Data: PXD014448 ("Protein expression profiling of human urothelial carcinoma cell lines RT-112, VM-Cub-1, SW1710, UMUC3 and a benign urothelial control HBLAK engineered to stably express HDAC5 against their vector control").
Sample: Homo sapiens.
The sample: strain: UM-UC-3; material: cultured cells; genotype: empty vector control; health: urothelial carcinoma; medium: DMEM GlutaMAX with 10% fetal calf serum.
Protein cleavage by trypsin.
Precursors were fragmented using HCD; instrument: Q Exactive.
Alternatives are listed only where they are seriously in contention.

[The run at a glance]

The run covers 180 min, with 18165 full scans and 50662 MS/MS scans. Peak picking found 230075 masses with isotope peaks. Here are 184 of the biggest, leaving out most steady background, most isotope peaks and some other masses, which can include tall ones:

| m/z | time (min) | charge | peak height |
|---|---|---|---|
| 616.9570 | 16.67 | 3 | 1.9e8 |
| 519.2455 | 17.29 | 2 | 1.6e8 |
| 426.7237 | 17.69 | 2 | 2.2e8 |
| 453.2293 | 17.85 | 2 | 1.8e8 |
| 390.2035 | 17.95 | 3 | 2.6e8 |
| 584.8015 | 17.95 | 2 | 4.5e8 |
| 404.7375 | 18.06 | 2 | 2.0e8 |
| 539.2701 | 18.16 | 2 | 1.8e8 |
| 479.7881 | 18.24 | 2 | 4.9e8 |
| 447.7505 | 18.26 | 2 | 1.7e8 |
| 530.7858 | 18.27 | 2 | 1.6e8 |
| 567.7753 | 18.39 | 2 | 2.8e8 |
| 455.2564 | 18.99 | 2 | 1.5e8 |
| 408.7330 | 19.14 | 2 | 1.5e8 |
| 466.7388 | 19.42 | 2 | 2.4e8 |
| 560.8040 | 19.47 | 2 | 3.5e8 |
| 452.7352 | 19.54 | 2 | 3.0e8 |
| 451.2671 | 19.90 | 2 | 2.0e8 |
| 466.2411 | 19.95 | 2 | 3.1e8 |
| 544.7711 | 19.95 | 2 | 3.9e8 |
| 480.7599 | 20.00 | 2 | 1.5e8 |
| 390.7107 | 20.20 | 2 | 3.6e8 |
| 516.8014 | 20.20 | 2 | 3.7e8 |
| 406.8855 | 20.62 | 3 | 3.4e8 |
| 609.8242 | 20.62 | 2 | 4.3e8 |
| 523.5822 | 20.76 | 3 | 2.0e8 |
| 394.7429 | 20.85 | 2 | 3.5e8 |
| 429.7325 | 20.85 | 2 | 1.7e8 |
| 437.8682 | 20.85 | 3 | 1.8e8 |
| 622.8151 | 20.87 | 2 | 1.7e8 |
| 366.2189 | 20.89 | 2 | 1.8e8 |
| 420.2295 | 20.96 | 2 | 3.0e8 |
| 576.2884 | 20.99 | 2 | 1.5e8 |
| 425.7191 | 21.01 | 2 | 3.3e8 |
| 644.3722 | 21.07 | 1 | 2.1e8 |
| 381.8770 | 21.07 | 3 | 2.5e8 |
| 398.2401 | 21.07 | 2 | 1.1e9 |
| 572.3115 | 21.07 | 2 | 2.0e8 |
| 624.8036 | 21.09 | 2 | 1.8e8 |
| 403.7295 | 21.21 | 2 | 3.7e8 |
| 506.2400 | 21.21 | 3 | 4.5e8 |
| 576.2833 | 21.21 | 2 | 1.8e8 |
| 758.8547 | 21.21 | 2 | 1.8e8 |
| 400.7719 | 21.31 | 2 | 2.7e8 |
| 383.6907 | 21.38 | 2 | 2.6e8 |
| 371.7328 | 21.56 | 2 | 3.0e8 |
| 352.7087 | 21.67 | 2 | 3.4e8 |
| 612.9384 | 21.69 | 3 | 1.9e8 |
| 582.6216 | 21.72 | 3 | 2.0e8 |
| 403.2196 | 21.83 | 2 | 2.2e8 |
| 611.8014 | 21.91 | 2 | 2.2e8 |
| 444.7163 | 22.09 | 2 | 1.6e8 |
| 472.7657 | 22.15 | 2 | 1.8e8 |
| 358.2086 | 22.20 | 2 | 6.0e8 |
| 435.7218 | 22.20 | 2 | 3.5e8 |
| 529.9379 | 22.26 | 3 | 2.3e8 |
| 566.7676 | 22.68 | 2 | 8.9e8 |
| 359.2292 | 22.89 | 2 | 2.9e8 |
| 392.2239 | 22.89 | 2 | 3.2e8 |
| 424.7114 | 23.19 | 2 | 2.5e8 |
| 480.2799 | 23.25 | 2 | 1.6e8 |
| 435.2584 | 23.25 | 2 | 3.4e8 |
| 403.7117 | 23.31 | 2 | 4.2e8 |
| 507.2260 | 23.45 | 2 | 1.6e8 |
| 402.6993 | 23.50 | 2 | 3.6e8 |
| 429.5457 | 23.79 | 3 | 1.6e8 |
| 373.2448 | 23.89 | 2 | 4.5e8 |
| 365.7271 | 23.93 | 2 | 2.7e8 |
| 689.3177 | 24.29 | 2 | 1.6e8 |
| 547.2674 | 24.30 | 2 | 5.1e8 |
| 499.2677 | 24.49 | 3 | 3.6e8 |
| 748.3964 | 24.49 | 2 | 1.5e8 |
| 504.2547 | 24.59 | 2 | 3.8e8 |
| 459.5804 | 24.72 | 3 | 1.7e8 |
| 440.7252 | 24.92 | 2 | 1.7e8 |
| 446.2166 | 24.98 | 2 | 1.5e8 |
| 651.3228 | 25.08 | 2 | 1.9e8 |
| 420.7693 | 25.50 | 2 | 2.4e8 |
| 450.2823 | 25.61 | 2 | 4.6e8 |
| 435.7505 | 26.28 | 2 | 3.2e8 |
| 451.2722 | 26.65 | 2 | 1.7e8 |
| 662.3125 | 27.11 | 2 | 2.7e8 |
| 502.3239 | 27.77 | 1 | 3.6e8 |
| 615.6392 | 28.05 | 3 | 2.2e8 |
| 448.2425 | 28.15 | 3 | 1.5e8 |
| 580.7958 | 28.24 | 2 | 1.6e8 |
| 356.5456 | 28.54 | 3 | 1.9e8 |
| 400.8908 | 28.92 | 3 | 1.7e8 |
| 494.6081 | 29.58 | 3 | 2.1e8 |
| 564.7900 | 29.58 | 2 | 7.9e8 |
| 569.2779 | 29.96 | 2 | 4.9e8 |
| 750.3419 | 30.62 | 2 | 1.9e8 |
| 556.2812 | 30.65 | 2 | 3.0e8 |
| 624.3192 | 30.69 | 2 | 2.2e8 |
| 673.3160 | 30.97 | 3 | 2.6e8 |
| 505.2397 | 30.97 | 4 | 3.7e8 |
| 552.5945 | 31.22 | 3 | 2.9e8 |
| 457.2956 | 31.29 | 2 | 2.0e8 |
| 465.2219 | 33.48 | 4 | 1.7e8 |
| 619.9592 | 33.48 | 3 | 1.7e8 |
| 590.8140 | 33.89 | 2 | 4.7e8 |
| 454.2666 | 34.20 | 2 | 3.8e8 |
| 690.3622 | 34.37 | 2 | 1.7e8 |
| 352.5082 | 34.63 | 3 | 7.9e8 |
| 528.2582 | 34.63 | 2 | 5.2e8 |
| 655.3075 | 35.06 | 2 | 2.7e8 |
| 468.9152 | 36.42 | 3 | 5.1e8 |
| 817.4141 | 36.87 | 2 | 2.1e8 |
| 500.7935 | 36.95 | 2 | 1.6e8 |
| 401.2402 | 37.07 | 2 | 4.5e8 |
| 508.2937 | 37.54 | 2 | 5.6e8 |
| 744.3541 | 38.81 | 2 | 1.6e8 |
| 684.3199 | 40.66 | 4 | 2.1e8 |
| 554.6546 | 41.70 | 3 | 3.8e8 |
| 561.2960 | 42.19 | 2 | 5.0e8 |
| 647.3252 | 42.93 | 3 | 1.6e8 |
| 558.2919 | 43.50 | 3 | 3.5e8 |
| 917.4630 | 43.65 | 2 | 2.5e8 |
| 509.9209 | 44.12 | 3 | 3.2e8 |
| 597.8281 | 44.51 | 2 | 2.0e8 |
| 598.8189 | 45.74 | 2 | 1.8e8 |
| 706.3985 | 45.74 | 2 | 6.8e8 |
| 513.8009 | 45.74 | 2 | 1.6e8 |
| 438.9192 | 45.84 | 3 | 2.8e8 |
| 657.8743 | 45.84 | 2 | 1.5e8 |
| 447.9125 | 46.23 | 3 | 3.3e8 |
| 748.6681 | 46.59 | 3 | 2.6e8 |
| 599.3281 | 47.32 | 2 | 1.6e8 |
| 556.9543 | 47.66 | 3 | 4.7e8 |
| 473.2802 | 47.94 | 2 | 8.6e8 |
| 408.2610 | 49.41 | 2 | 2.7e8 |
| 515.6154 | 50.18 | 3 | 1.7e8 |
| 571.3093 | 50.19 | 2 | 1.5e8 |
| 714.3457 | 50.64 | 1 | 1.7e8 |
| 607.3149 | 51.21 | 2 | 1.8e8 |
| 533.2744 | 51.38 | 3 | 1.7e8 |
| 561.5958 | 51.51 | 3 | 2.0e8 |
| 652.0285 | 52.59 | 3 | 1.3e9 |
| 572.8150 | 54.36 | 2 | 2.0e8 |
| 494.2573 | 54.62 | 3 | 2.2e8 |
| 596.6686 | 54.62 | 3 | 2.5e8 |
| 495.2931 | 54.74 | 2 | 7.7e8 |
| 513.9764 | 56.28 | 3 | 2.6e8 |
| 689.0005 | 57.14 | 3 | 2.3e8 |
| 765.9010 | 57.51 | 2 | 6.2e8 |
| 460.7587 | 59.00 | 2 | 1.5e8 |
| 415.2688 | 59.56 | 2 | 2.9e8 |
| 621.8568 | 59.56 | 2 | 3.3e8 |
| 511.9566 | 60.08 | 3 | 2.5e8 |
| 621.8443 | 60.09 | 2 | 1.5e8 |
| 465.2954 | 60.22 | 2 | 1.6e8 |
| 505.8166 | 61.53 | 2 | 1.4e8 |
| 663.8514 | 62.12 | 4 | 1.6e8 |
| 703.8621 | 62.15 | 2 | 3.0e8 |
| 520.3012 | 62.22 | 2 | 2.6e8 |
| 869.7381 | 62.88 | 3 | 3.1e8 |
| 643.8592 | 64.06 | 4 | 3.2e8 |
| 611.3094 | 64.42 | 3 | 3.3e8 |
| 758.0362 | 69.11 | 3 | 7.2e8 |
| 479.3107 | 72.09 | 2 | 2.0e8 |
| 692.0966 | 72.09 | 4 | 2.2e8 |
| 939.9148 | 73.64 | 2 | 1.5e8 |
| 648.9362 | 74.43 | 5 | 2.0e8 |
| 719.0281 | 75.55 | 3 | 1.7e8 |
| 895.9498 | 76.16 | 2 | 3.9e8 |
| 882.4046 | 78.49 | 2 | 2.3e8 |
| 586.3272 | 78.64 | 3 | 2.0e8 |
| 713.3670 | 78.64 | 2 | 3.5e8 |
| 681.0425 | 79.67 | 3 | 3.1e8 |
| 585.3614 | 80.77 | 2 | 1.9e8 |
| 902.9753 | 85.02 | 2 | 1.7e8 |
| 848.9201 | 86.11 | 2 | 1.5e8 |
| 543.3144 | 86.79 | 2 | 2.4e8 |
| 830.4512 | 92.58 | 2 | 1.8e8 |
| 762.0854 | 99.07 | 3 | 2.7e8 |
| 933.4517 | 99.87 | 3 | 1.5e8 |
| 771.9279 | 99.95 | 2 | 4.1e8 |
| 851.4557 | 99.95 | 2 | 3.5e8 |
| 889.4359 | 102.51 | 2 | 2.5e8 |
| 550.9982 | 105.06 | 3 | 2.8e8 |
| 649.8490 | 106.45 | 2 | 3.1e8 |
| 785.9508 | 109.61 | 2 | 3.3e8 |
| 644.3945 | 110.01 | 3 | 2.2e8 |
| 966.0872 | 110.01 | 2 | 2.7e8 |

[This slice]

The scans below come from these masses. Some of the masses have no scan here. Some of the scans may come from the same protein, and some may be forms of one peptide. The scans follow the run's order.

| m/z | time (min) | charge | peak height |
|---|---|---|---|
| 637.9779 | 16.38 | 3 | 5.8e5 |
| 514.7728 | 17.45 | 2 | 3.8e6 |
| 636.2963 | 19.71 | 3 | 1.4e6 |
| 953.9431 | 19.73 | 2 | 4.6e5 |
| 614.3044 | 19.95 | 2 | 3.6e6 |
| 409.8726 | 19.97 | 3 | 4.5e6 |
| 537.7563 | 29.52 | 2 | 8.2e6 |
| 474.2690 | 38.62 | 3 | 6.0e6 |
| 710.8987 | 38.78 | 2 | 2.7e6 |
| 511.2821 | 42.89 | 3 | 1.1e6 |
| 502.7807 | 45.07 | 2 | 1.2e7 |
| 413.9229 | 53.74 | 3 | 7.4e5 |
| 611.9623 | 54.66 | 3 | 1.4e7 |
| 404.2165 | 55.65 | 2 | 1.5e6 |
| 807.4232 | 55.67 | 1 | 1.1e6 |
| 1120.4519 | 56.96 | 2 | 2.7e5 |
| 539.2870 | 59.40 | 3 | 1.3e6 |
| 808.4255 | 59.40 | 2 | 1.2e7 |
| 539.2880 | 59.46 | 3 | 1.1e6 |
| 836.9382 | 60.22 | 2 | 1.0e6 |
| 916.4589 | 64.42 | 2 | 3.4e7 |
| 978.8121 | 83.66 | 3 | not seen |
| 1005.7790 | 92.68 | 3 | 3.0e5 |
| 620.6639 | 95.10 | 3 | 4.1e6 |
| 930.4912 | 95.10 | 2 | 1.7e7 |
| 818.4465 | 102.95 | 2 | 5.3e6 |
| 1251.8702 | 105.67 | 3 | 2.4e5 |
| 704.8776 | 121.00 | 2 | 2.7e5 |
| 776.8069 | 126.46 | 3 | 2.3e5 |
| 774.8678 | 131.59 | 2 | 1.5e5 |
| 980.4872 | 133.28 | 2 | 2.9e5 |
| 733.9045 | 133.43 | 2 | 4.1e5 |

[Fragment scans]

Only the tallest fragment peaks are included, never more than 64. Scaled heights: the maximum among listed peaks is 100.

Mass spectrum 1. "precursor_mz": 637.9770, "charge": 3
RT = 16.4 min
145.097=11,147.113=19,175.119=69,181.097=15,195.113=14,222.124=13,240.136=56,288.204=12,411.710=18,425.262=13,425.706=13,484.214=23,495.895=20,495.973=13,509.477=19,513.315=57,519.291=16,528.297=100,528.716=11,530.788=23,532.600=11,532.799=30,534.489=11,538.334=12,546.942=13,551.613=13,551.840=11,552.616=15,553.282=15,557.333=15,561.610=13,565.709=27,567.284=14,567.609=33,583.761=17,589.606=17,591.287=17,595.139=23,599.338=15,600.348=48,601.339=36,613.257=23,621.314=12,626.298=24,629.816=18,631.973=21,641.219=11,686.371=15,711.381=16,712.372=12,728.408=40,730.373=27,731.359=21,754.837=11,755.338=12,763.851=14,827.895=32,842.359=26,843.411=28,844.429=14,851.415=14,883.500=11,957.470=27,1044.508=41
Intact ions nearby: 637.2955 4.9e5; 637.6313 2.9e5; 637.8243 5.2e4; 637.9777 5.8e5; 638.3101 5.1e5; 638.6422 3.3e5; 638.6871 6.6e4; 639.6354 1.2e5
Peptide: EKKEESHSNDQSPQIR
Reliability: near certain, 99%
Source protein: Echinoderm microtubule-associated protein-like 4 (EML4, Q9HC35)
Interpreted peaks: 175.12: y1 | 288.20: y2 | 513.32: y4 | 600.35: y5 | 728.41: y6 | 957.47: y8 | 1044.51: y9 | 591.29: y10(2+) | 763.85: y13(2+) | 827.90: y14(2+) | 731.36: b6 | 711.38: y6-17 | 626.30: y11-17(2+) | 754.84: y13-18(2+) | 755.34: y13-17(2+) | 240.14: b2-18 | 425.71: b7-18(2+) | 583.76: b10-18(2+) | 631.97: p-18(3+)

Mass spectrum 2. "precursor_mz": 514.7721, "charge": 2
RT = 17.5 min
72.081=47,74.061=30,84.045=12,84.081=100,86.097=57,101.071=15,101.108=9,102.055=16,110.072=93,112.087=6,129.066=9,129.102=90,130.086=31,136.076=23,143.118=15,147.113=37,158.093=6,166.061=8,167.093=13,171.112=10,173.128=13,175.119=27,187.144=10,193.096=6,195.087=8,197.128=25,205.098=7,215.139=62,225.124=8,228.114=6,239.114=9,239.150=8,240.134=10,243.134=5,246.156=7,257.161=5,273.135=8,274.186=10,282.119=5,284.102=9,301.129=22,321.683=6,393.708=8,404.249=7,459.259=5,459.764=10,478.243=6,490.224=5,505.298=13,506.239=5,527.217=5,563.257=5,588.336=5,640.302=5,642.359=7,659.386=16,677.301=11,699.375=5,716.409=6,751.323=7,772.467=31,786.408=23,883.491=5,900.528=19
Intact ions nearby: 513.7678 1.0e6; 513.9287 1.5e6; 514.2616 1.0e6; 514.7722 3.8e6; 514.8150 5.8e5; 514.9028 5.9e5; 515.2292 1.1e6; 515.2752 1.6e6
Peptide: EISGHTSGIK
Reliability: near certain, 99%
Source protein: Serine-threonine kinase receptor-associated protein (STRAP, Q9Y3F4)
Interpreted peaks: 147.11: y1 | 404.25: y4 | 505.30: y5 | 642.36: y6 | 321.68: y6(2+) | 699.38: y7 | 786.41: y8 | 393.71: y8(2+) | 243.13: b2 | 129.10: y1-18 | 130.09: y1-17 | 225.12: b2-18 | 506.24: b5-18 | 102.06: a1 | 215.14: a2 | 282.12: int SGH | 74.06: immonium T | 84.05: immonium E-18 | 84.08: immonium K-17 | 86.10: immonium L/I | 101.11: immonium K | 110.07: immonium H

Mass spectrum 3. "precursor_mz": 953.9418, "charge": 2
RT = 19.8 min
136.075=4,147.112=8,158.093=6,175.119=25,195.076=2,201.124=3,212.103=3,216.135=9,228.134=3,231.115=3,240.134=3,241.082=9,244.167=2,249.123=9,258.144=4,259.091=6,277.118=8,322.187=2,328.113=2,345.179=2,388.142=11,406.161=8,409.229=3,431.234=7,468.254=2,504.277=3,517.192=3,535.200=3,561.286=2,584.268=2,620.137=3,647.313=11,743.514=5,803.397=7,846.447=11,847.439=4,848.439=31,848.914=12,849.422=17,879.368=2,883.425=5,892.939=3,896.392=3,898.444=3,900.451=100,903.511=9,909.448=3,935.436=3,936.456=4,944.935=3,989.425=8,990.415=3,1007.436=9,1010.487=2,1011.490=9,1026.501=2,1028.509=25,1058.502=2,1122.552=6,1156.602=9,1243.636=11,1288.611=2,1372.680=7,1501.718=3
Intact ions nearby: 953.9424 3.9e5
Peptide: EFEEESKQPGVSEQQR
Reliability: near certain, 99%
Source protein: Metastasis-associated protein MTA2 (MTA2, O94776)
Interpreted peaks: 175.12: y1 | 431.23: y3 | 647.31: y5 | 803.40: y7 | 900.45: y8 | 1028.51: y9 | 1156.60: y10 | 1243.64: y11 | 1372.68: y12 | 1501.72: y13 | 277.12: b2 | 406.16: b3 | 535.20: b4 | 879.37: b7 | 1007.44: b8 | 158.09: y1-17 | 883.43: y8-17 | 1010.49: y9-18 | 1011.49: y9-17 | 517.19: b4-18 | 989.43: b8-18 | 990.42: b8-17 | 249.12: a2 | 944.94: p-18(2+) | 216.14: int SK | 241.08: int EE-18 | 259.09: int EE | 345.18: int ESK

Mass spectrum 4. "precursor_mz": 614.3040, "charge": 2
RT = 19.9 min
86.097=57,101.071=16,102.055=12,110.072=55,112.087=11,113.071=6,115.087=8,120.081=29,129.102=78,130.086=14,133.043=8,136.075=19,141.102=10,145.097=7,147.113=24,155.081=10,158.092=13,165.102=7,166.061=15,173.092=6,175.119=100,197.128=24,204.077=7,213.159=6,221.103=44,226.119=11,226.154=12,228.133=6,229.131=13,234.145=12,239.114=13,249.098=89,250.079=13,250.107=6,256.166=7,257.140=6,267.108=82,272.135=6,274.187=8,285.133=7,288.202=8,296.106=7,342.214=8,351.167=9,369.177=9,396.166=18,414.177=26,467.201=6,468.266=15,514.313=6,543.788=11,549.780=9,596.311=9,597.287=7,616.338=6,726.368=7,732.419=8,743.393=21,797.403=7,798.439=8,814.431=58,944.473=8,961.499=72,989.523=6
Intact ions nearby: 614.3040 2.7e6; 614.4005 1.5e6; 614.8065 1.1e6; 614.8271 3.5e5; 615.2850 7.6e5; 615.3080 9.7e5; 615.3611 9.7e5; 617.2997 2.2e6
Peptide: EHFAQFGHVR
Reliability: near certain, 99%
Source protein: SRA stem-loop-interacting RNA-binding protein, mitochondrial (SLIRP, Q9GZT3)
Interpreted peaks: 175.12: y1 | 274.19: y2 | 468.27: y4 | 743.39: y6 | 814.43: y7 | 961.50: y8 | 549.78: y9(2+) | 267.11: b2 | 414.18: b3 | 158.09: y1-17 | 726.37: y6-17 | 797.40: y7-17 | 944.47: y8-17 | 249.10: b2-18 | 396.17: b3-18 | 467.20: b4-18 | 102.06: a1 | 239.11: a2 | 257.14: int HF-28 | 285.13: int HF | 101.07: immonium Q | 110.07: immonium H | 112.09: immonium R-17 | 120.08: immonium F

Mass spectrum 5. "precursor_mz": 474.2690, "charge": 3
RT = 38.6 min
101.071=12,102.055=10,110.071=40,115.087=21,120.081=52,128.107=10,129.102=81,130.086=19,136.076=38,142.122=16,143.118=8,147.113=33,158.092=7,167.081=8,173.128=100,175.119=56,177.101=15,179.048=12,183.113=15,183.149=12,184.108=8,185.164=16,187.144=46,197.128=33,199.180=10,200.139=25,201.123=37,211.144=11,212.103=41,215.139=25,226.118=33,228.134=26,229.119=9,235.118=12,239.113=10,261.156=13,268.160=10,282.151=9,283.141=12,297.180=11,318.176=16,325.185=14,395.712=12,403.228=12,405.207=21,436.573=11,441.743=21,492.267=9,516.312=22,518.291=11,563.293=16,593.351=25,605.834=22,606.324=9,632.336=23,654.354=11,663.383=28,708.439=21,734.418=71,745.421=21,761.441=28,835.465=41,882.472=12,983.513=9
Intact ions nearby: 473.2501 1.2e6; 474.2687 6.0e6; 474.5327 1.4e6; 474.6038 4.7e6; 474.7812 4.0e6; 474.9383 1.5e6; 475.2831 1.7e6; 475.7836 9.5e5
Peptide: LPNLTHLNLSGNK
Reliability: near certain, 99%
Source protein: Acidic leucine-rich nuclear phosphoprotein 32 family member B (ANP32B, Q92688)
Interpreted peaks: 147.11: y1 | 261.16: y2 | 318.18: y3 | 405.21: y4 | 518.29: y5 | 632.34: y6 | 745.42: y7 | 882.47: y8 | 441.74: y8(2+) | 983.51: y9 | 492.27: y9(2+) | 605.83: y11(2+) | 654.35: y12(2+) | 436.57: y12(3+) | 211.14: b2 | 325.19: b3 | 129.10: y1-18 | 130.09: y1-17 | 183.15: a2 | 563.29: int PNLTH | 110.07: immonium H

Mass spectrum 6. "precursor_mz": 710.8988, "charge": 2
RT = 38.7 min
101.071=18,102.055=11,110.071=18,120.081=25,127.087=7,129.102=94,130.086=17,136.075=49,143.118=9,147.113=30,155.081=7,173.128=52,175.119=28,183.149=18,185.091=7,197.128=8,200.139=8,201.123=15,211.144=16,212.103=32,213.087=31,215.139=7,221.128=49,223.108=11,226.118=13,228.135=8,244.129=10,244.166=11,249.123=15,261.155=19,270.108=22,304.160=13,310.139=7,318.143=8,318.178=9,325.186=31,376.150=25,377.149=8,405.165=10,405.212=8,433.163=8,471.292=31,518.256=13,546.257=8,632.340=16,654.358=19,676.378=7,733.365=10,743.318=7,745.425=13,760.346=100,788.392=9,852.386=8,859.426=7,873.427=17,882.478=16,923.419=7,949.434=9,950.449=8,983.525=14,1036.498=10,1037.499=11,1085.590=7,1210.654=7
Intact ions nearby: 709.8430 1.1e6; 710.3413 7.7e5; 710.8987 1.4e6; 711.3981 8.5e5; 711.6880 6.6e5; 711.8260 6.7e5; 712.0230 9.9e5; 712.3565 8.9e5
The same neutral mass as scan 5, in a different charge state and at about the same time. Recurring here: scan 5's y2, y3, y4, y6, y7, y8, y9 and y12(2+).
Peptide: LPNLTHLNLSGNK
Reliability: near certain, 99%
Source protein: Acidic leucine-rich nuclear phosphoprotein 32 family member B (ANP32B, Q92688)
Interpreted peaks: 147.11: y1 | 261.16: y2 | 318.18: y3 | 405.21: y4 | 632.34: y6 | 745.43: y7 | 882.48: y8 | 983.53: y9 | 1210.65: y11 | 654.36: y12(2+) | 211.14: b2 | 325.19: b3 | 676.38: b6 | 129.10: y1-18 | 130.09: y1-17 | 244.13: y2-17 | 183.15: a2 | 110.07: immonium H

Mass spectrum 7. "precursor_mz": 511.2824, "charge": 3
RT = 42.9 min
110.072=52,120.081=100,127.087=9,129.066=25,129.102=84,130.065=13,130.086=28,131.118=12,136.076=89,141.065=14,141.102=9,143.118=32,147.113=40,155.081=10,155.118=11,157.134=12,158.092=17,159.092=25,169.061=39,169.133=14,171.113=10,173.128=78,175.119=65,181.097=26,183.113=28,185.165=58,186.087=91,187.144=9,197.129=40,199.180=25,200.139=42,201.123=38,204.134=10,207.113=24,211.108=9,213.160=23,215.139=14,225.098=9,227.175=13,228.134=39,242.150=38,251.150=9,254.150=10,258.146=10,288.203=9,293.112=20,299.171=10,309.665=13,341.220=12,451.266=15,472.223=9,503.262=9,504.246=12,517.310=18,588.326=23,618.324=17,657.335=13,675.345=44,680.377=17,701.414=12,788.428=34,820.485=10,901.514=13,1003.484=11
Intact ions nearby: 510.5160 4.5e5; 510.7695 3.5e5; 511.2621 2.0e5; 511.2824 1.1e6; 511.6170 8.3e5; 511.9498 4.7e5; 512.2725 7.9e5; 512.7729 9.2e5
Peptide: NIQVEQMTKLQAK at M+1
Reliability: likely, 75%
Interpreted peaks: 147.11: y1 | 588.33: y10(2+) | 228.13: b2 | 657.34: b11(2+) | 129.10: y1-18 | 130.09: y1-17 | 201.12: y2-17 | 211.11: b2-17 | 200.14: a2

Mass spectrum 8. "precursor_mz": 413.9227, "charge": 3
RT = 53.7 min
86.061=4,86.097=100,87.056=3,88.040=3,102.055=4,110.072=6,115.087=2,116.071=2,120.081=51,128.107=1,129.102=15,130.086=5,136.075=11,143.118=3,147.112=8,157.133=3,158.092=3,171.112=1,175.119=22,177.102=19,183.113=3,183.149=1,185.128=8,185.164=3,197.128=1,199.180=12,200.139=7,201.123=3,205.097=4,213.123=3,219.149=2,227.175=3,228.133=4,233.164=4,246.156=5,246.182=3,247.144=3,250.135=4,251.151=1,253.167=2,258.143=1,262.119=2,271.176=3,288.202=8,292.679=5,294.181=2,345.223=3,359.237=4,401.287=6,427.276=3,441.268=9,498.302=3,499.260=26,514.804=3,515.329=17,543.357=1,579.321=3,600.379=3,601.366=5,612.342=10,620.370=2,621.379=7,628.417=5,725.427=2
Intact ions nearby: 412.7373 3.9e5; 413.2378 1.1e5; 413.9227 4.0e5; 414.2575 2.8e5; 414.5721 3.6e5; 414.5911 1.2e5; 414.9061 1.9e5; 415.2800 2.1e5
Peptide: LRNDLLNIIR
Reliability: near certain, 99%
Source protein: Telomeric repeat-binding factor 2 (TERF2, Q15554)
Interpreted peaks: 175.12: y1 | 288.20: y2 | 401.29: y3 | 515.33: y4 | 628.42: y5 | 499.26: b4 | 250.14: b4(2+) | 612.34: b5 | 725.43: b6 | 158.09: y1-17 | 271.18: y2-17 | 498.30: y4-17 | 253.17: b2-17 | 199.18: int LL-28 | 200.14: int LN-28 | 227.18: int LL | 228.13: int LN | 86.10: immonium L/I | 87.06: immonium N | 88.04: immonium D

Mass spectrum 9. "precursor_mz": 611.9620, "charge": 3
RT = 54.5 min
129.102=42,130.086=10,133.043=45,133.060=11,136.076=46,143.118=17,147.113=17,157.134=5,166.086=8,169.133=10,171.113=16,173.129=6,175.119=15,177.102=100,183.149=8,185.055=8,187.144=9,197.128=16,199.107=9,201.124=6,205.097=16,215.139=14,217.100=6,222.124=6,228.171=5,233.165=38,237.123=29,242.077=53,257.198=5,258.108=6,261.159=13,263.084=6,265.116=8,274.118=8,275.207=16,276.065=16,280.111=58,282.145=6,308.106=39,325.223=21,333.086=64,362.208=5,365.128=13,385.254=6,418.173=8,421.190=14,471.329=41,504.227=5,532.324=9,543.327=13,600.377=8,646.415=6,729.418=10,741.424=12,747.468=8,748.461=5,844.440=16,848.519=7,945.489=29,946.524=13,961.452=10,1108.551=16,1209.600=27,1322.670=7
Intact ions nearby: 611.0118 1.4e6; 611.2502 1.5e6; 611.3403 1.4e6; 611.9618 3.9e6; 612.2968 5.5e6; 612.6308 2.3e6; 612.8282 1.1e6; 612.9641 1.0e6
Peptide: GFC(+57.02)FITYTDEEPVKK
Reliability: near certain, 99%
Source protein: Heterogeneous nuclear ribonucleoprotein D-like (HNRNPDL, O14979)
Interpreted peaks: 147.11: y1 | 275.21: y2 | 471.33: y4 | 600.38: y5 | 729.42: y6 | 844.44: y7 | 945.49: y8 | 1108.55: y9 | 1209.60: y10 | 205.10: b2 | 365.13: b3 | 129.10: y1-18 | 130.09: y1-17 | 257.20: y2-18 | 177.10: a2 | 325.22: int PVK | 362.21: int FIT | 421.19: int C(+57.02)FI | 133.04: immonium C(cam) | 136.08: immonium Y

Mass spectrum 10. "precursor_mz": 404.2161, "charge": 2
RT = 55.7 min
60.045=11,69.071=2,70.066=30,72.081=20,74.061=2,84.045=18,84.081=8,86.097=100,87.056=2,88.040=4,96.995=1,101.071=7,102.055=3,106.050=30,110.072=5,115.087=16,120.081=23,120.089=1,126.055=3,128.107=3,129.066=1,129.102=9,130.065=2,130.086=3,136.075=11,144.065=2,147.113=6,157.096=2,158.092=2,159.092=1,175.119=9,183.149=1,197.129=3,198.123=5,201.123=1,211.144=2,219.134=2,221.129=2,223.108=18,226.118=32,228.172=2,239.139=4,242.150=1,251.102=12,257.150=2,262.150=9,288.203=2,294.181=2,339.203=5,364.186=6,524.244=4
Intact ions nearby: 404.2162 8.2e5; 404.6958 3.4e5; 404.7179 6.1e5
Peptide: SYLPQIS
Reliability: very likely, 95%
Source protein: MYG1 exonuclease (MYG1, Q9HB07)
Interpreted peaks: 106.05: y1 | 219.13: y2 | 251.10: b2 | 364.19: b3 | 88.04: y1-18 | 201.12: y2-18 | 60.05: a1 | 223.11: a2 | 183.15: int LP-28 | 198.12: int PQ-28 | 211.14: int LP | 226.12: int PQ | 242.15: int QI | 339.20: int LPQ | 70.07: immonium P | 84.05: immonium Q-17 | 86.10: immonium L/I | 101.07: immonium Q | 136.08: immonium Y

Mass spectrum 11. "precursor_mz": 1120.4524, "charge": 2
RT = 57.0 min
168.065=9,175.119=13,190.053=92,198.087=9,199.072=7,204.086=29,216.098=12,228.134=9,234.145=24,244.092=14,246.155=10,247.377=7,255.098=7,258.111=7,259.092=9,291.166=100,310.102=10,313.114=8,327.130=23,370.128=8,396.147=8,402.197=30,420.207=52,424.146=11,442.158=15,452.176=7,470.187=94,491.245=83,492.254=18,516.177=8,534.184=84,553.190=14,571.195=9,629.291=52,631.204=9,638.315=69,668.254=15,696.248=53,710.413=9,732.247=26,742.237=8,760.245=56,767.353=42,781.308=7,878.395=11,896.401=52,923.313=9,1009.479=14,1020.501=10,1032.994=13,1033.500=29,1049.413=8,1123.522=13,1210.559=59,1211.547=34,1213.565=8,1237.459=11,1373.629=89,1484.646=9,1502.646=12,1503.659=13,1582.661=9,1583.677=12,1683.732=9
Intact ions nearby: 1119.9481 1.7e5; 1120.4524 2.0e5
Peptide: TMEDM(+15.99)NEYSNIEEFAEGSK
Reliability: likely, 80%
Close rivals: TM(+15.99)EDMNEYSNIEEFAEGSK (long shot, 15%)
Source protein: Heterogeneous nuclear ribonucleoprotein D-like (HNRNPDL, O14979)
Interpreted peaks, assuming the first: 234.15: y2 | 291.17: y3 | 420.21: y4 | 491.25: y5 | 638.32: y6 | 767.35: y7 | 896.40: y8 | 1009.48: y9 | 1123.52: y10 | 1210.56: y11 | 1373.63: y12 | 1502.65: y13 | 402.20: y4-18 | 878.40: y8-18 | 1484.65: y13-18 | 216.10: int NE-28 | 228.13: int NI | 244.09: int NE | 259.09: int EE | 1503.66: y13+i

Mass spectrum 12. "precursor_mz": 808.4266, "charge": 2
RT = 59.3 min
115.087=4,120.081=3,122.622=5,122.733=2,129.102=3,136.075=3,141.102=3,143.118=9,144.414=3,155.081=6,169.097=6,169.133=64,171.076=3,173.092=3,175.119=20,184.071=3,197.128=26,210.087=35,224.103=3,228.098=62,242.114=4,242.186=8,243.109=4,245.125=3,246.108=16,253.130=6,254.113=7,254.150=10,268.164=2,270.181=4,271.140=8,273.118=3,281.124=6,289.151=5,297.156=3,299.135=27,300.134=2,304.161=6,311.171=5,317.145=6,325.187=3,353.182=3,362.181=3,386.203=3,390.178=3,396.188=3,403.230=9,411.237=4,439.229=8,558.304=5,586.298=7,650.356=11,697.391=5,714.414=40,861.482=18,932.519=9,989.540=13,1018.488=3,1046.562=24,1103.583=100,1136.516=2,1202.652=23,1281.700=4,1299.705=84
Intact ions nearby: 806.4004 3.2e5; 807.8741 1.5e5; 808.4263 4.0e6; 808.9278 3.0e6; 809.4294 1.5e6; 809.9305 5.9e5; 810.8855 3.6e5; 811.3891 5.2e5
Peptide: GSTAPVGGGAFPTIVER
Reliability: near certain, 99%
Source protein: Protein disulfide-isomerase A6 (PDIA6, Q15084)
Interpreted peaks: 175.12: y1 | 304.16: y2 | 403.23: y3 | 714.41: y6 | 861.48: y7 | 932.52: y8 | 989.54: y9 | 1046.56: y10 | 1103.58: y11 | 1202.65: y12 | 1299.71: y13 | 650.36: y13(2+) | 246.11: b3 | 317.15: b4 | 386.20: y3-17 | 697.39: y6-17 | 1281.70: y13-18 | 228.10: b3-18 | 299.14: b4-18 | 396.19: b5-18 | 289.15: a4 | 141.10: int AP-28 | 155.08: int TA-18 | 169.10: int AP | 169.13: int PV-28 | 173.09: int TA | 197.13: int PV | 243.11: int GGGA | 254.15: int PVG | 268.16: int APV | 271.14: int VGGG | 311.17: int PVGG | 325.19: int APVG | 439.23: int PVGGGA | 120.08: immonium F

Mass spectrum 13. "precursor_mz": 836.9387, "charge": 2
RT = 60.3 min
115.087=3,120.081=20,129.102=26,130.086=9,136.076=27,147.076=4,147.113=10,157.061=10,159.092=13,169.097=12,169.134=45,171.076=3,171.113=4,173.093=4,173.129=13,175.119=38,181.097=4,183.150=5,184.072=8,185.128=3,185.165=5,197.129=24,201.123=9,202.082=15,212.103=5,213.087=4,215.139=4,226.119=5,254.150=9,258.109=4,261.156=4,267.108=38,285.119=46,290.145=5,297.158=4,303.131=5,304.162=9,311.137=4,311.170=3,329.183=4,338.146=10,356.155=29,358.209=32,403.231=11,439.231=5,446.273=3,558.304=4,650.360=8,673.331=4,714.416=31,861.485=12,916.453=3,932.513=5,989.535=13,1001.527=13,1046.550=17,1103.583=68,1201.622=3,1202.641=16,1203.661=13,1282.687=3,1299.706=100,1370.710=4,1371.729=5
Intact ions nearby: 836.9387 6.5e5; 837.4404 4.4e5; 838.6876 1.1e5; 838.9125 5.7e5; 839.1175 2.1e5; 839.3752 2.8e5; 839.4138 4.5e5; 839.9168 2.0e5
Against scan 12, the neutral mass is about 57.02 Da heavier. Recurring here: that scan's y7, y8, y9, y10, y11, y12, y13 and y13(2+). Moved by the same mass: scan 12's b3 to 303.13.
Peptide: (+57.02)-GSTAPVGGGAFPTIVER
Reliability: likely, 70%
Source protein: Protein disulfide-isomerase A6 (PDIA6, Q15084), if the peptide is right
Interpreted peaks: 175.12: y1 | 304.16: y2 | 403.23: y3 | 714.42: y6 | 861.49: y7 | 932.51: y8 | 989.54: y9 | 1046.55: y10 | 1103.58: y11 | 1202.64: y12 | 1299.71: y13 | 650.36: y13(2+) | 202.08: b2 | 303.13: b3 | 1282.69: y13-17 | 184.07: b2-18 | 285.12: b3-18 | 356.16: b4-18 | 169.10: int AP | 169.13: int PV-28 | 173.09: int TA | 197.13: int PV | 215.14: int TI | 254.15: int PVG | 311.17: int PVGG | 439.23: int PVGGGA | 120.08: immonium F

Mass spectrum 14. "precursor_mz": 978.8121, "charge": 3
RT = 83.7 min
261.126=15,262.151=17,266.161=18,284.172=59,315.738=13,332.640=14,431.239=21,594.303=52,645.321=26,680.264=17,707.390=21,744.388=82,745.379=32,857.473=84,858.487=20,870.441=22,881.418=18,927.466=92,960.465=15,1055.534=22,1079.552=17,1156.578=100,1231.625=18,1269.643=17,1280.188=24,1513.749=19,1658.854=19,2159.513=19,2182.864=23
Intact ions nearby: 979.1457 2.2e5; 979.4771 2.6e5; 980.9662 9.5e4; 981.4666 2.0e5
Peptide: KNTDSVVIFSGEGSDELTQGYIYFHK
Reliability: near certain, 99%
Source protein: Asparagine synthetase [glutamine-hydrolyzing] (ASNS, P08243)
Interpreted peaks: 284.17: y2 | 431.24: y3 | 594.30: y4 | 707.39: y5 | 870.44: y6 | 927.47: y7 | 1055.53: y8 | 1156.58: y9 | 1513.75: y12 | 645.32: b6 | 744.39: b7 | 857.47: b8 | 266.16: y2-18 | 881.42: b17-17(2+)

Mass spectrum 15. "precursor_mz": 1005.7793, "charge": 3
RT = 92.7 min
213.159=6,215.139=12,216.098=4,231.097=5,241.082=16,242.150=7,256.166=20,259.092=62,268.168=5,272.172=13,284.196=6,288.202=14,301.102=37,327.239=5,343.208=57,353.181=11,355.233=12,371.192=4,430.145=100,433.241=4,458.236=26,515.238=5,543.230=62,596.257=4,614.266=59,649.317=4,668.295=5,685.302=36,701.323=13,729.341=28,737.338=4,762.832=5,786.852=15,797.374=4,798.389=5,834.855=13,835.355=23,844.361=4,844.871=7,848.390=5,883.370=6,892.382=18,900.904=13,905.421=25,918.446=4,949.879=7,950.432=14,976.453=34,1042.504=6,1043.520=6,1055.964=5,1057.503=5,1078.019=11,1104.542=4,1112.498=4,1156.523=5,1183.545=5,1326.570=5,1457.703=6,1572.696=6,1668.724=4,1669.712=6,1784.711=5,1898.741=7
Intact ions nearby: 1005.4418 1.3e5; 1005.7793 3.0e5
Peptide: TMDDDTAVLVIDNGSGM(+15.99)C(+57.02)KAGFAGDDAPR
Reliability: toss-up, 55%
Close rivals: TM(+15.99)DDDTAVLVIDNGSGMC(+57.02)KAGFAGDDAPR (long shot, 35%)
Source protein: POTE ankyrin domain family member E (POTEE, Q6S8J3) (or a close relative)
Interpreted peaks, assuming the first: 272.17: y2 | 343.21: y3 | 458.24: y4 | 701.32: y7 | 848.39: y8 | 905.42: y9 | 976.45: y10 | 1104.54: y11 | 1055.96: b20(2+)

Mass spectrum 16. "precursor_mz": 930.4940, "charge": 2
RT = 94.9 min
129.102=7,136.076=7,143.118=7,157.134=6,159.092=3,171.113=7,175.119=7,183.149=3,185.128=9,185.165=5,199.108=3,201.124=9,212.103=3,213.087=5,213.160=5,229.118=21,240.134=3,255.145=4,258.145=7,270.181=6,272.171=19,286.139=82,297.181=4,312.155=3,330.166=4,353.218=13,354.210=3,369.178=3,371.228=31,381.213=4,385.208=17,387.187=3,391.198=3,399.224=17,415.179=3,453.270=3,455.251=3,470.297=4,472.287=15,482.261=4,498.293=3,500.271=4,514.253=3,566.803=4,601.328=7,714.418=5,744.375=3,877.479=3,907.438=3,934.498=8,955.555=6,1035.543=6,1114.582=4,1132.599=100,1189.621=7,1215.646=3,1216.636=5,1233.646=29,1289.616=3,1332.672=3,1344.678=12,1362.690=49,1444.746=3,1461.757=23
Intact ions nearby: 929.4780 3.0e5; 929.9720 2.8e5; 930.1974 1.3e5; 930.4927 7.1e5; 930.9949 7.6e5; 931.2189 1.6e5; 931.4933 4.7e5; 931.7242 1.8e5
Peptide: LDGLVETPTGYIESLPR
Reliability: near certain, 99%
Source protein: Nucleosome assembly protein 1-like 1 (NAP1L1, P55209)
Interpreted peaks: 175.12: y1 | 272.17: y2 | 472.29: y4 | 601.33: y5 | 714.42: y6 | 877.48: y7 | 934.50: y8 | 1035.54: y9 | 1132.60: y10 | 566.80: y10(2+) | 1233.65: y11 | 1362.69: y12 | 1461.76: y13 | 229.12: b2 | 286.14: b3 | 399.22: b4 | 498.29: b5 | 255.15: y2-17 | 1114.58: y10-18 | 1215.65: y11-18 | 1344.68: y12-18 | 381.21: b4-18 | 201.12: a2 | 258.15: a3 | 371.23: a4 | 470.30: a5 | 143.12: int GL-28 | 171.11: int GL | 185.17: int LV-28 | 199.11: int TP | 213.16: int LV | 270.18: int GLV | 312.16: int VET-18 | 330.17: int VET | 385.21: int DGLV | 136.08: immonium Y

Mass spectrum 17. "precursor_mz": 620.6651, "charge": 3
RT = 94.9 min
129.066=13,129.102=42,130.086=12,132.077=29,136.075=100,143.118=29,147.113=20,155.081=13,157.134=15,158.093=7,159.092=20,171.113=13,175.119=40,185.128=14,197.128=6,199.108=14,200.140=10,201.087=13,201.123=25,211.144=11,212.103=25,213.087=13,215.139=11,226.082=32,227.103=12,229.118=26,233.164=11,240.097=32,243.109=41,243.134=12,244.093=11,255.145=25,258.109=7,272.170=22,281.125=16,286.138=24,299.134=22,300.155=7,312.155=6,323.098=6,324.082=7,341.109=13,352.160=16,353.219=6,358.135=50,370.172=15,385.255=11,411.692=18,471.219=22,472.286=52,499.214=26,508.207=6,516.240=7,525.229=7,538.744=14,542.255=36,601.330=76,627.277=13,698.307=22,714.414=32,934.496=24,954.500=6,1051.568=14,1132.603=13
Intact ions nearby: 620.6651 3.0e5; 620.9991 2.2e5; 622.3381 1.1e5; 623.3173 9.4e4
Same neutral mass as scan 16, at another charge and at about the same time. The peaks in common include scan 16's b3, y1, y2, y4, y5, y6, y8 and y10.
Peptide: LDGLVETPTGYIESLPR
Reliability: near certain, 99%
Source protein: Nucleosome assembly protein 1-like 1 (NAP1L1, P55209)
Interpreted peaks: 175.12: y1 | 272.17: y2 | 385.26: y3 | 472.29: y4 | 601.33: y5 | 714.41: y6 | 934.50: y8 | 1132.60: y10 | 229.12: b2 | 286.14: b3 | 158.09: y1-17 | 255.15: y2-17 | 201.12: a2 | 300.16: int TPT | 136.08: immonium Y

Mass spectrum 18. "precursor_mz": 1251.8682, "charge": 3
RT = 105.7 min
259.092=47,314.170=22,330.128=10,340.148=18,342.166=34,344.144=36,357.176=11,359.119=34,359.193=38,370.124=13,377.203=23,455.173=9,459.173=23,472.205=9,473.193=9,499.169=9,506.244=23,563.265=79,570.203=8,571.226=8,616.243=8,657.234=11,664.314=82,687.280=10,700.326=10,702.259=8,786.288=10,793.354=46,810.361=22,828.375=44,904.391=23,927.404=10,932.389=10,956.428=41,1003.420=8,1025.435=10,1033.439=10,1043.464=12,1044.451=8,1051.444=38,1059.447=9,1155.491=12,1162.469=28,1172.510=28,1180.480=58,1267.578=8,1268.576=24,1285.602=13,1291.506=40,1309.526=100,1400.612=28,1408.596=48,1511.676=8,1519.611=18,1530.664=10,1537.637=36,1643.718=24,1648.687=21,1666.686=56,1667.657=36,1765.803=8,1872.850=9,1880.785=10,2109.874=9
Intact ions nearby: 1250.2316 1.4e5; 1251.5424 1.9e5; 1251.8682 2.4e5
Peptide: (+42.01)-MADIDNKEQSELDQDLDDVEEVEEEETGEETK
Reliability: toss-up, 45%
Close rivals: MADIDNK(+42.01)EQSELDQDLDDVEEVEEEETGEETK (toss-up, 40%)
Source protein: Nucleosome assembly protein 1-like 1 (NAP1L1, P55209)
Interpreted peaks, assuming the first: 377.20: y3 | 506.24: y4 | 563.27: y5 | 664.31: y6 | 793.35: y7 | 1051.44: y9 | 1180.48: y10 | 1408.60: y12 | 1537.64: y13 | 1059.45: b18(2+) | 359.19: y3-18 | 904.39: y8-18 | 1033.44: y9-18 | 1162.47: y10-18 | 1519.61: y13-18 | 330.13: int DDV | 344.14: int DID | 357.18: int LDQ | 359.12: int DQD | 459.17: int DLDD | 472.21: int LDQD

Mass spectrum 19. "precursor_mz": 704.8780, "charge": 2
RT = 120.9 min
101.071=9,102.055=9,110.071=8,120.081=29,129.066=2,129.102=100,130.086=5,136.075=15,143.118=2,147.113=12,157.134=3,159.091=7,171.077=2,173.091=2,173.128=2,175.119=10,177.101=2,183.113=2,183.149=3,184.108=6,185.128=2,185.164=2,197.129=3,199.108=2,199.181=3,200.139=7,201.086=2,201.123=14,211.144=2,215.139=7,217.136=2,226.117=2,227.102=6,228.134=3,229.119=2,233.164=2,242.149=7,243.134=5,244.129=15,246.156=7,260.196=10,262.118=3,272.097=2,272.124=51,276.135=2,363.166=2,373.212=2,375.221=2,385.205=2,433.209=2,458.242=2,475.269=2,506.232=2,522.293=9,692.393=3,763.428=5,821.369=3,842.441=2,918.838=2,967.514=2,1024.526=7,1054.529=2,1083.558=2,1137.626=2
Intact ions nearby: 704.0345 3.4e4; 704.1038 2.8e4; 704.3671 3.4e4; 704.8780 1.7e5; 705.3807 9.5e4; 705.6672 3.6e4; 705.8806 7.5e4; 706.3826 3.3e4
Peptide: (+57.02)-VDLGGFAGLFDLK
Reliability: likely, 75%
Source protein: Trifunctional purine biosynthetic protein adenosine-3 (GART, P22102), if the peptide is right
Interpreted peaks: 147.11: y1 | 260.20: y2 | 375.22: y3 | 522.29: y4 | 692.39: y6 | 763.43: y7 | 967.51: y9 | 1024.53: y10 | 1137.63: y11 | 272.12: b2 | 385.21: b3 | 130.09: y1-17 | 373.21: y7-18(2+) | 475.27: y9-18(2+) | 129.10: a1 | 244.13: a2 | 101.07: int AG-28 | 129.07: int AG | 228.13: int LGG | 242.15: int AGL | 262.12: int GGF | 276.14: int GFA | 120.08: immonium F

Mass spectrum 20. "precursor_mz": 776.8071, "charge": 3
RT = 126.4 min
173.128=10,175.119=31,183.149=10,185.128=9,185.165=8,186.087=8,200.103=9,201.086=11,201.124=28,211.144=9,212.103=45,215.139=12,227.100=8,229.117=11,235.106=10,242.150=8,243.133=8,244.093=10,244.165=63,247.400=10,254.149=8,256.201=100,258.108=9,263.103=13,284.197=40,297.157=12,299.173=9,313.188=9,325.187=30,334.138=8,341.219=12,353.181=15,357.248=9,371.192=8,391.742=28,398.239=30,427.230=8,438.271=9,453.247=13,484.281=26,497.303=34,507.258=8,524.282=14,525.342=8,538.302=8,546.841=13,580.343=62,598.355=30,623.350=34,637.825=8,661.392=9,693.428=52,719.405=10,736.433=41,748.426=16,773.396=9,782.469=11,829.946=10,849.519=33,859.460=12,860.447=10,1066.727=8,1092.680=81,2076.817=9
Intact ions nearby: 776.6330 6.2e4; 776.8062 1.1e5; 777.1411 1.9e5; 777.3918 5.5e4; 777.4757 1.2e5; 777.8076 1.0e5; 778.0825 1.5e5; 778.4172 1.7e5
Peptide: (+57.02)-LLGGVTIAQGGVLPNIQAVLLPK
Reliability: toss-up, 40%
Source protein: Histone H2AX (H2AX, P16104) (or a close relative), if the peptide is right
Interpreted peaks: 244.17: y2 | 357.25: y3 | 1092.68: y10 | 546.84: y10(2+) | 284.20: b2 | 341.22: b3 | 398.24: b4 | 497.30: b5 | 598.36: b6 | 782.47: b8 | 580.34: b6-18 | 693.43: b7-18 | 256.20: a2 | 173.13: int VT-28 | 183.15: int LP-28 | 185.13: int IA | 186.09: int QG | 200.10: int AQ | 201.12: int VT | 211.14: int LP | 212.10: int PN | 215.14: int TI | 242.15: int IQ | 299.17: int QAV | 313.19: int IAQ | 325.19: int LPN | 427.23: int NIQA | 438.27: int LPNI | 453.25: int PNIQ | 524.28: int PNIQA | 623.35: int PNIQAV

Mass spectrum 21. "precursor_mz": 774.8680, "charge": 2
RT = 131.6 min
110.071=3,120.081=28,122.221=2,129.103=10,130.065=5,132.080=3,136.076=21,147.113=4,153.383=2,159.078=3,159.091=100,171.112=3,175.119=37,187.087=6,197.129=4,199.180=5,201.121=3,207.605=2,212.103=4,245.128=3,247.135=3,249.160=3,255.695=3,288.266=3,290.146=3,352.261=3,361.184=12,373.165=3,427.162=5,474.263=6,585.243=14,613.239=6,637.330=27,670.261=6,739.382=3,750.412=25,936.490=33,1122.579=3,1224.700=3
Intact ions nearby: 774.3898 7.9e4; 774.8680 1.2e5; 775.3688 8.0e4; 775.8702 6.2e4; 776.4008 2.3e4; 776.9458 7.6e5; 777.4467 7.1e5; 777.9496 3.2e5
Peptide: (-17.03)-QEWWWLYIADR
Reliability: near certain, 99%
Source protein: Translocation protein SEC63 homolog (SEC63, Q9UGP8)
Interpreted peaks: 175.12: y1 | 290.15: y2 | 361.18: y3 | 474.26: y4 | 637.33: y5 | 750.41: y6 | 936.49: y7 | 1122.58: y8 | 427.16: b3 | 613.24: b4 | 585.24: a4 | 373.17: int WW | 136.08: immonium Y | 159.09: immonium W

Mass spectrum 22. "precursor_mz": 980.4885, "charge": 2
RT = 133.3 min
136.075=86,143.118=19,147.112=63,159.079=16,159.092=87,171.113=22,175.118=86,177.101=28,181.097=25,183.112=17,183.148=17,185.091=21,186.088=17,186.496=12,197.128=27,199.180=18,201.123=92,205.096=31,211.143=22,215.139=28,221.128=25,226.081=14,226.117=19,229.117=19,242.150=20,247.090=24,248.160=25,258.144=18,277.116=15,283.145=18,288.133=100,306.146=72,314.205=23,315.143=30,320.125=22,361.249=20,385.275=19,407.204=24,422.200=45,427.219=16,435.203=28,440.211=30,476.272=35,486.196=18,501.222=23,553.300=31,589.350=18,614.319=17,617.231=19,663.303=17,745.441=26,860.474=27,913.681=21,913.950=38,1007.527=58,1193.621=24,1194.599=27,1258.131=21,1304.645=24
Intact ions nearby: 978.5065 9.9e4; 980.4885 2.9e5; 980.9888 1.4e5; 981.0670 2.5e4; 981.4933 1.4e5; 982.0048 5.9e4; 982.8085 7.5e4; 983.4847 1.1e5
Peptide: GFTFWQWFDGVLDLTK
Reliability: near certain, 99%
Source protein: Signal transducer and activator of transcription 6 (STAT6, P42226)
Interpreted peaks: 147.11: y1 | 248.16: y2 | 361.25: y3 | 476.27: y4 | 589.35: y5 | 745.44: y7 | 860.47: y8 | 1007.53: y9 | 1193.62: y10 | 205.10: b2 | 306.15: b3 | 1304.65: y11-17 | 288.13: b3-18 | 435.20: b4-18 | 177.10: a2 | 320.13: int FDG | 501.22: int WQW | 159.09: immonium W

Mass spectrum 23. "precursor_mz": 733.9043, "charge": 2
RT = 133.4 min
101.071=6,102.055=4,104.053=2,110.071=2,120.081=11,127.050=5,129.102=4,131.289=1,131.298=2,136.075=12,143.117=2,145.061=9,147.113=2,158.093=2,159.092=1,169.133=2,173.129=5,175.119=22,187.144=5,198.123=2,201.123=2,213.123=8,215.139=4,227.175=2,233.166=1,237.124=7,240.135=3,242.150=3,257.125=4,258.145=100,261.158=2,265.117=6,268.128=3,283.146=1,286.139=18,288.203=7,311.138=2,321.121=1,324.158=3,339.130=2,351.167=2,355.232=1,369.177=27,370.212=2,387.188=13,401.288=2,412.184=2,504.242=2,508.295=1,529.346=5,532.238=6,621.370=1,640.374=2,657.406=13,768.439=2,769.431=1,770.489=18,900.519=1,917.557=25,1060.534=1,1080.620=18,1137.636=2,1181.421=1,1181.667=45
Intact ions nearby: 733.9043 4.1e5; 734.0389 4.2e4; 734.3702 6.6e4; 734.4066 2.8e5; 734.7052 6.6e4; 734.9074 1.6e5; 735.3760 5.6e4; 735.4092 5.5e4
Peptide: (+57.02)-DITYFIQQLLR
Reliability: likely, 65%
Source protein: Actin-related protein 3 (ACTR3, P61158) (or a close relative), if the peptide is right
Interpreted peaks: 175.12: y1 | 288.20: y2 | 401.29: y3 | 529.35: y4 | 657.41: y5 | 770.49: y6 | 917.56: y7 | 1080.62: y8 | 1181.67: y9 | 286.14: b2 | 387.19: b3 | 158.09: y1-17 | 640.37: y5-17 | 268.13: b2-18 | 369.18: b3-18 | 532.24: b4-18 | 145.06: a1 | 258.15: a2 | 187.14: int IT-28 | 215.14: int IT | 227.18: int LL | 233.17: int FI-28 | 237.12: int TY-28 | 242.15: int IQ | 257.13: int QQ | 261.16: int FI | 265.12: int TY | 283.15: int YF-28 | 311.14: int YF | 355.23: int QLL | 412.18: int TYF | 101.07: immonium Q | 120.08: immonium F | 136.08: immonium Y

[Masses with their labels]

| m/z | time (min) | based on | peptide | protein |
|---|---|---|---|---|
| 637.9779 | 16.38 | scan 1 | EKKEESHSNDQSPQIR | EML4 |
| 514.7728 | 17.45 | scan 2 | EISGHTSGIK | STRAP |
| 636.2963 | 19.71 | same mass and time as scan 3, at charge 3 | EFEEESKQPGVSEQQR | MTA2 |
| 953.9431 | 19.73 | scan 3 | EFEEESKQPGVSEQQR | MTA2 |
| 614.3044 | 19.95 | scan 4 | EHFAQFGHVR | SLIRP |
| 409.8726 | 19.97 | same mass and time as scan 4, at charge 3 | EHFAQFGHVR | SLIRP |
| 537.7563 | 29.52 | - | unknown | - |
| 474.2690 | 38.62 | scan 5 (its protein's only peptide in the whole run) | LPNLTHLNLSGNK | ANP32B (rests on one peptide) |
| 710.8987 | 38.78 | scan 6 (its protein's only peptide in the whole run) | LPNLTHLNLSGNK | ANP32B (rests on one peptide) |
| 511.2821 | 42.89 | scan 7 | NIQVEQMTKLQAK at M+1 (uncertain) | - |
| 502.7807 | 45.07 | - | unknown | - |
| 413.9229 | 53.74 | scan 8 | LRNDLLNIIR | TERF2 |
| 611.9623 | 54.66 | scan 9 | GFC(+57.02)FITYTDEEPVKK | HNRNPDL |
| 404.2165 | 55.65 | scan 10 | SYLPQIS | MYG1 |
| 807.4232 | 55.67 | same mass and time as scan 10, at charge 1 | SYLPQIS | MYG1 |
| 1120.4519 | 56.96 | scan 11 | TMEDM(+15.99)NEYSNIEEFAEGSK (site uncertain) | HNRNPDL |
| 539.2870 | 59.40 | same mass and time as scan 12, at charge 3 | GSTAPVGGGAFPTIVER | PDIA6 |
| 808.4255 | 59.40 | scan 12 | GSTAPVGGGAFPTIVER | PDIA6 |
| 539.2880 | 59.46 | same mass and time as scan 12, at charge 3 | GSTAPVGGGAFPTIVER | PDIA6 |
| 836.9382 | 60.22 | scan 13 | (+57.02)-GSTAPVGGGAFPTIVER (uncertain) | PDIA6, if the peptide is right |
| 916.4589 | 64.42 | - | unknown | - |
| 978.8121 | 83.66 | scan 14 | KNTDSVVIFSGEGSDELTQGYIYFHK | ASNS |
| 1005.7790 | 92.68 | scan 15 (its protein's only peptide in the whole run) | TMDDDTAVLVIDNGSGM(+15.99)C(+57.02)KAGFAGDDAPR (site uncertain) | POTEE (or a close relative) (rests on one peptide) |
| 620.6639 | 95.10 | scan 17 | LDGLVETPTGYIESLPR | NAP1L1 |
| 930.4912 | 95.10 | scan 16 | LDGLVETPTGYIESLPR | NAP1L1 |
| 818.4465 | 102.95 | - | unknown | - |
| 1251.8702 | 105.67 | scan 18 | (+42.01)-MADIDNKEQSELDQDLDDVEEVEEEETGEETK (site uncertain) | NAP1L1 |
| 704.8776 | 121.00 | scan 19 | (+57.02)-VDLGGFAGLFDLK (uncertain) | GART, if the peptide is right |
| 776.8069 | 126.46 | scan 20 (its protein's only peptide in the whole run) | (+57.02)-LLGGVTIAQGGVLPNIQAVLLPK (only a guess) | H2AX (or a close relative), if the peptide is right (rests on one peptide) |
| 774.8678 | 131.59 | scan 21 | (-17.03)-QEWWWLYIADR | SEC63 |
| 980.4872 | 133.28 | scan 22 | GFTFWQWFDGVLDLTK | STAT6 |
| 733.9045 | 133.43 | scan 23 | (+57.02)-DITYFIQQLLR (uncertain) | ACTR3 (or a close relative), if the peptide is right |

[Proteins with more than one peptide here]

- Scans 9 and 11: 2 peptides of Heterogeneous nuclear ribonucleoprotein D-like (HNRNPDL, O14979). These scans cover residues 119-137 and 275-289 of its 420 residues.
- Scans 16, 17 and 18: 2 peptides of Nucleosome assembly protein 1-like 1 (NAP1L1, P55209). These scans cover residues 1-32 and 56-72 of its 391 residues.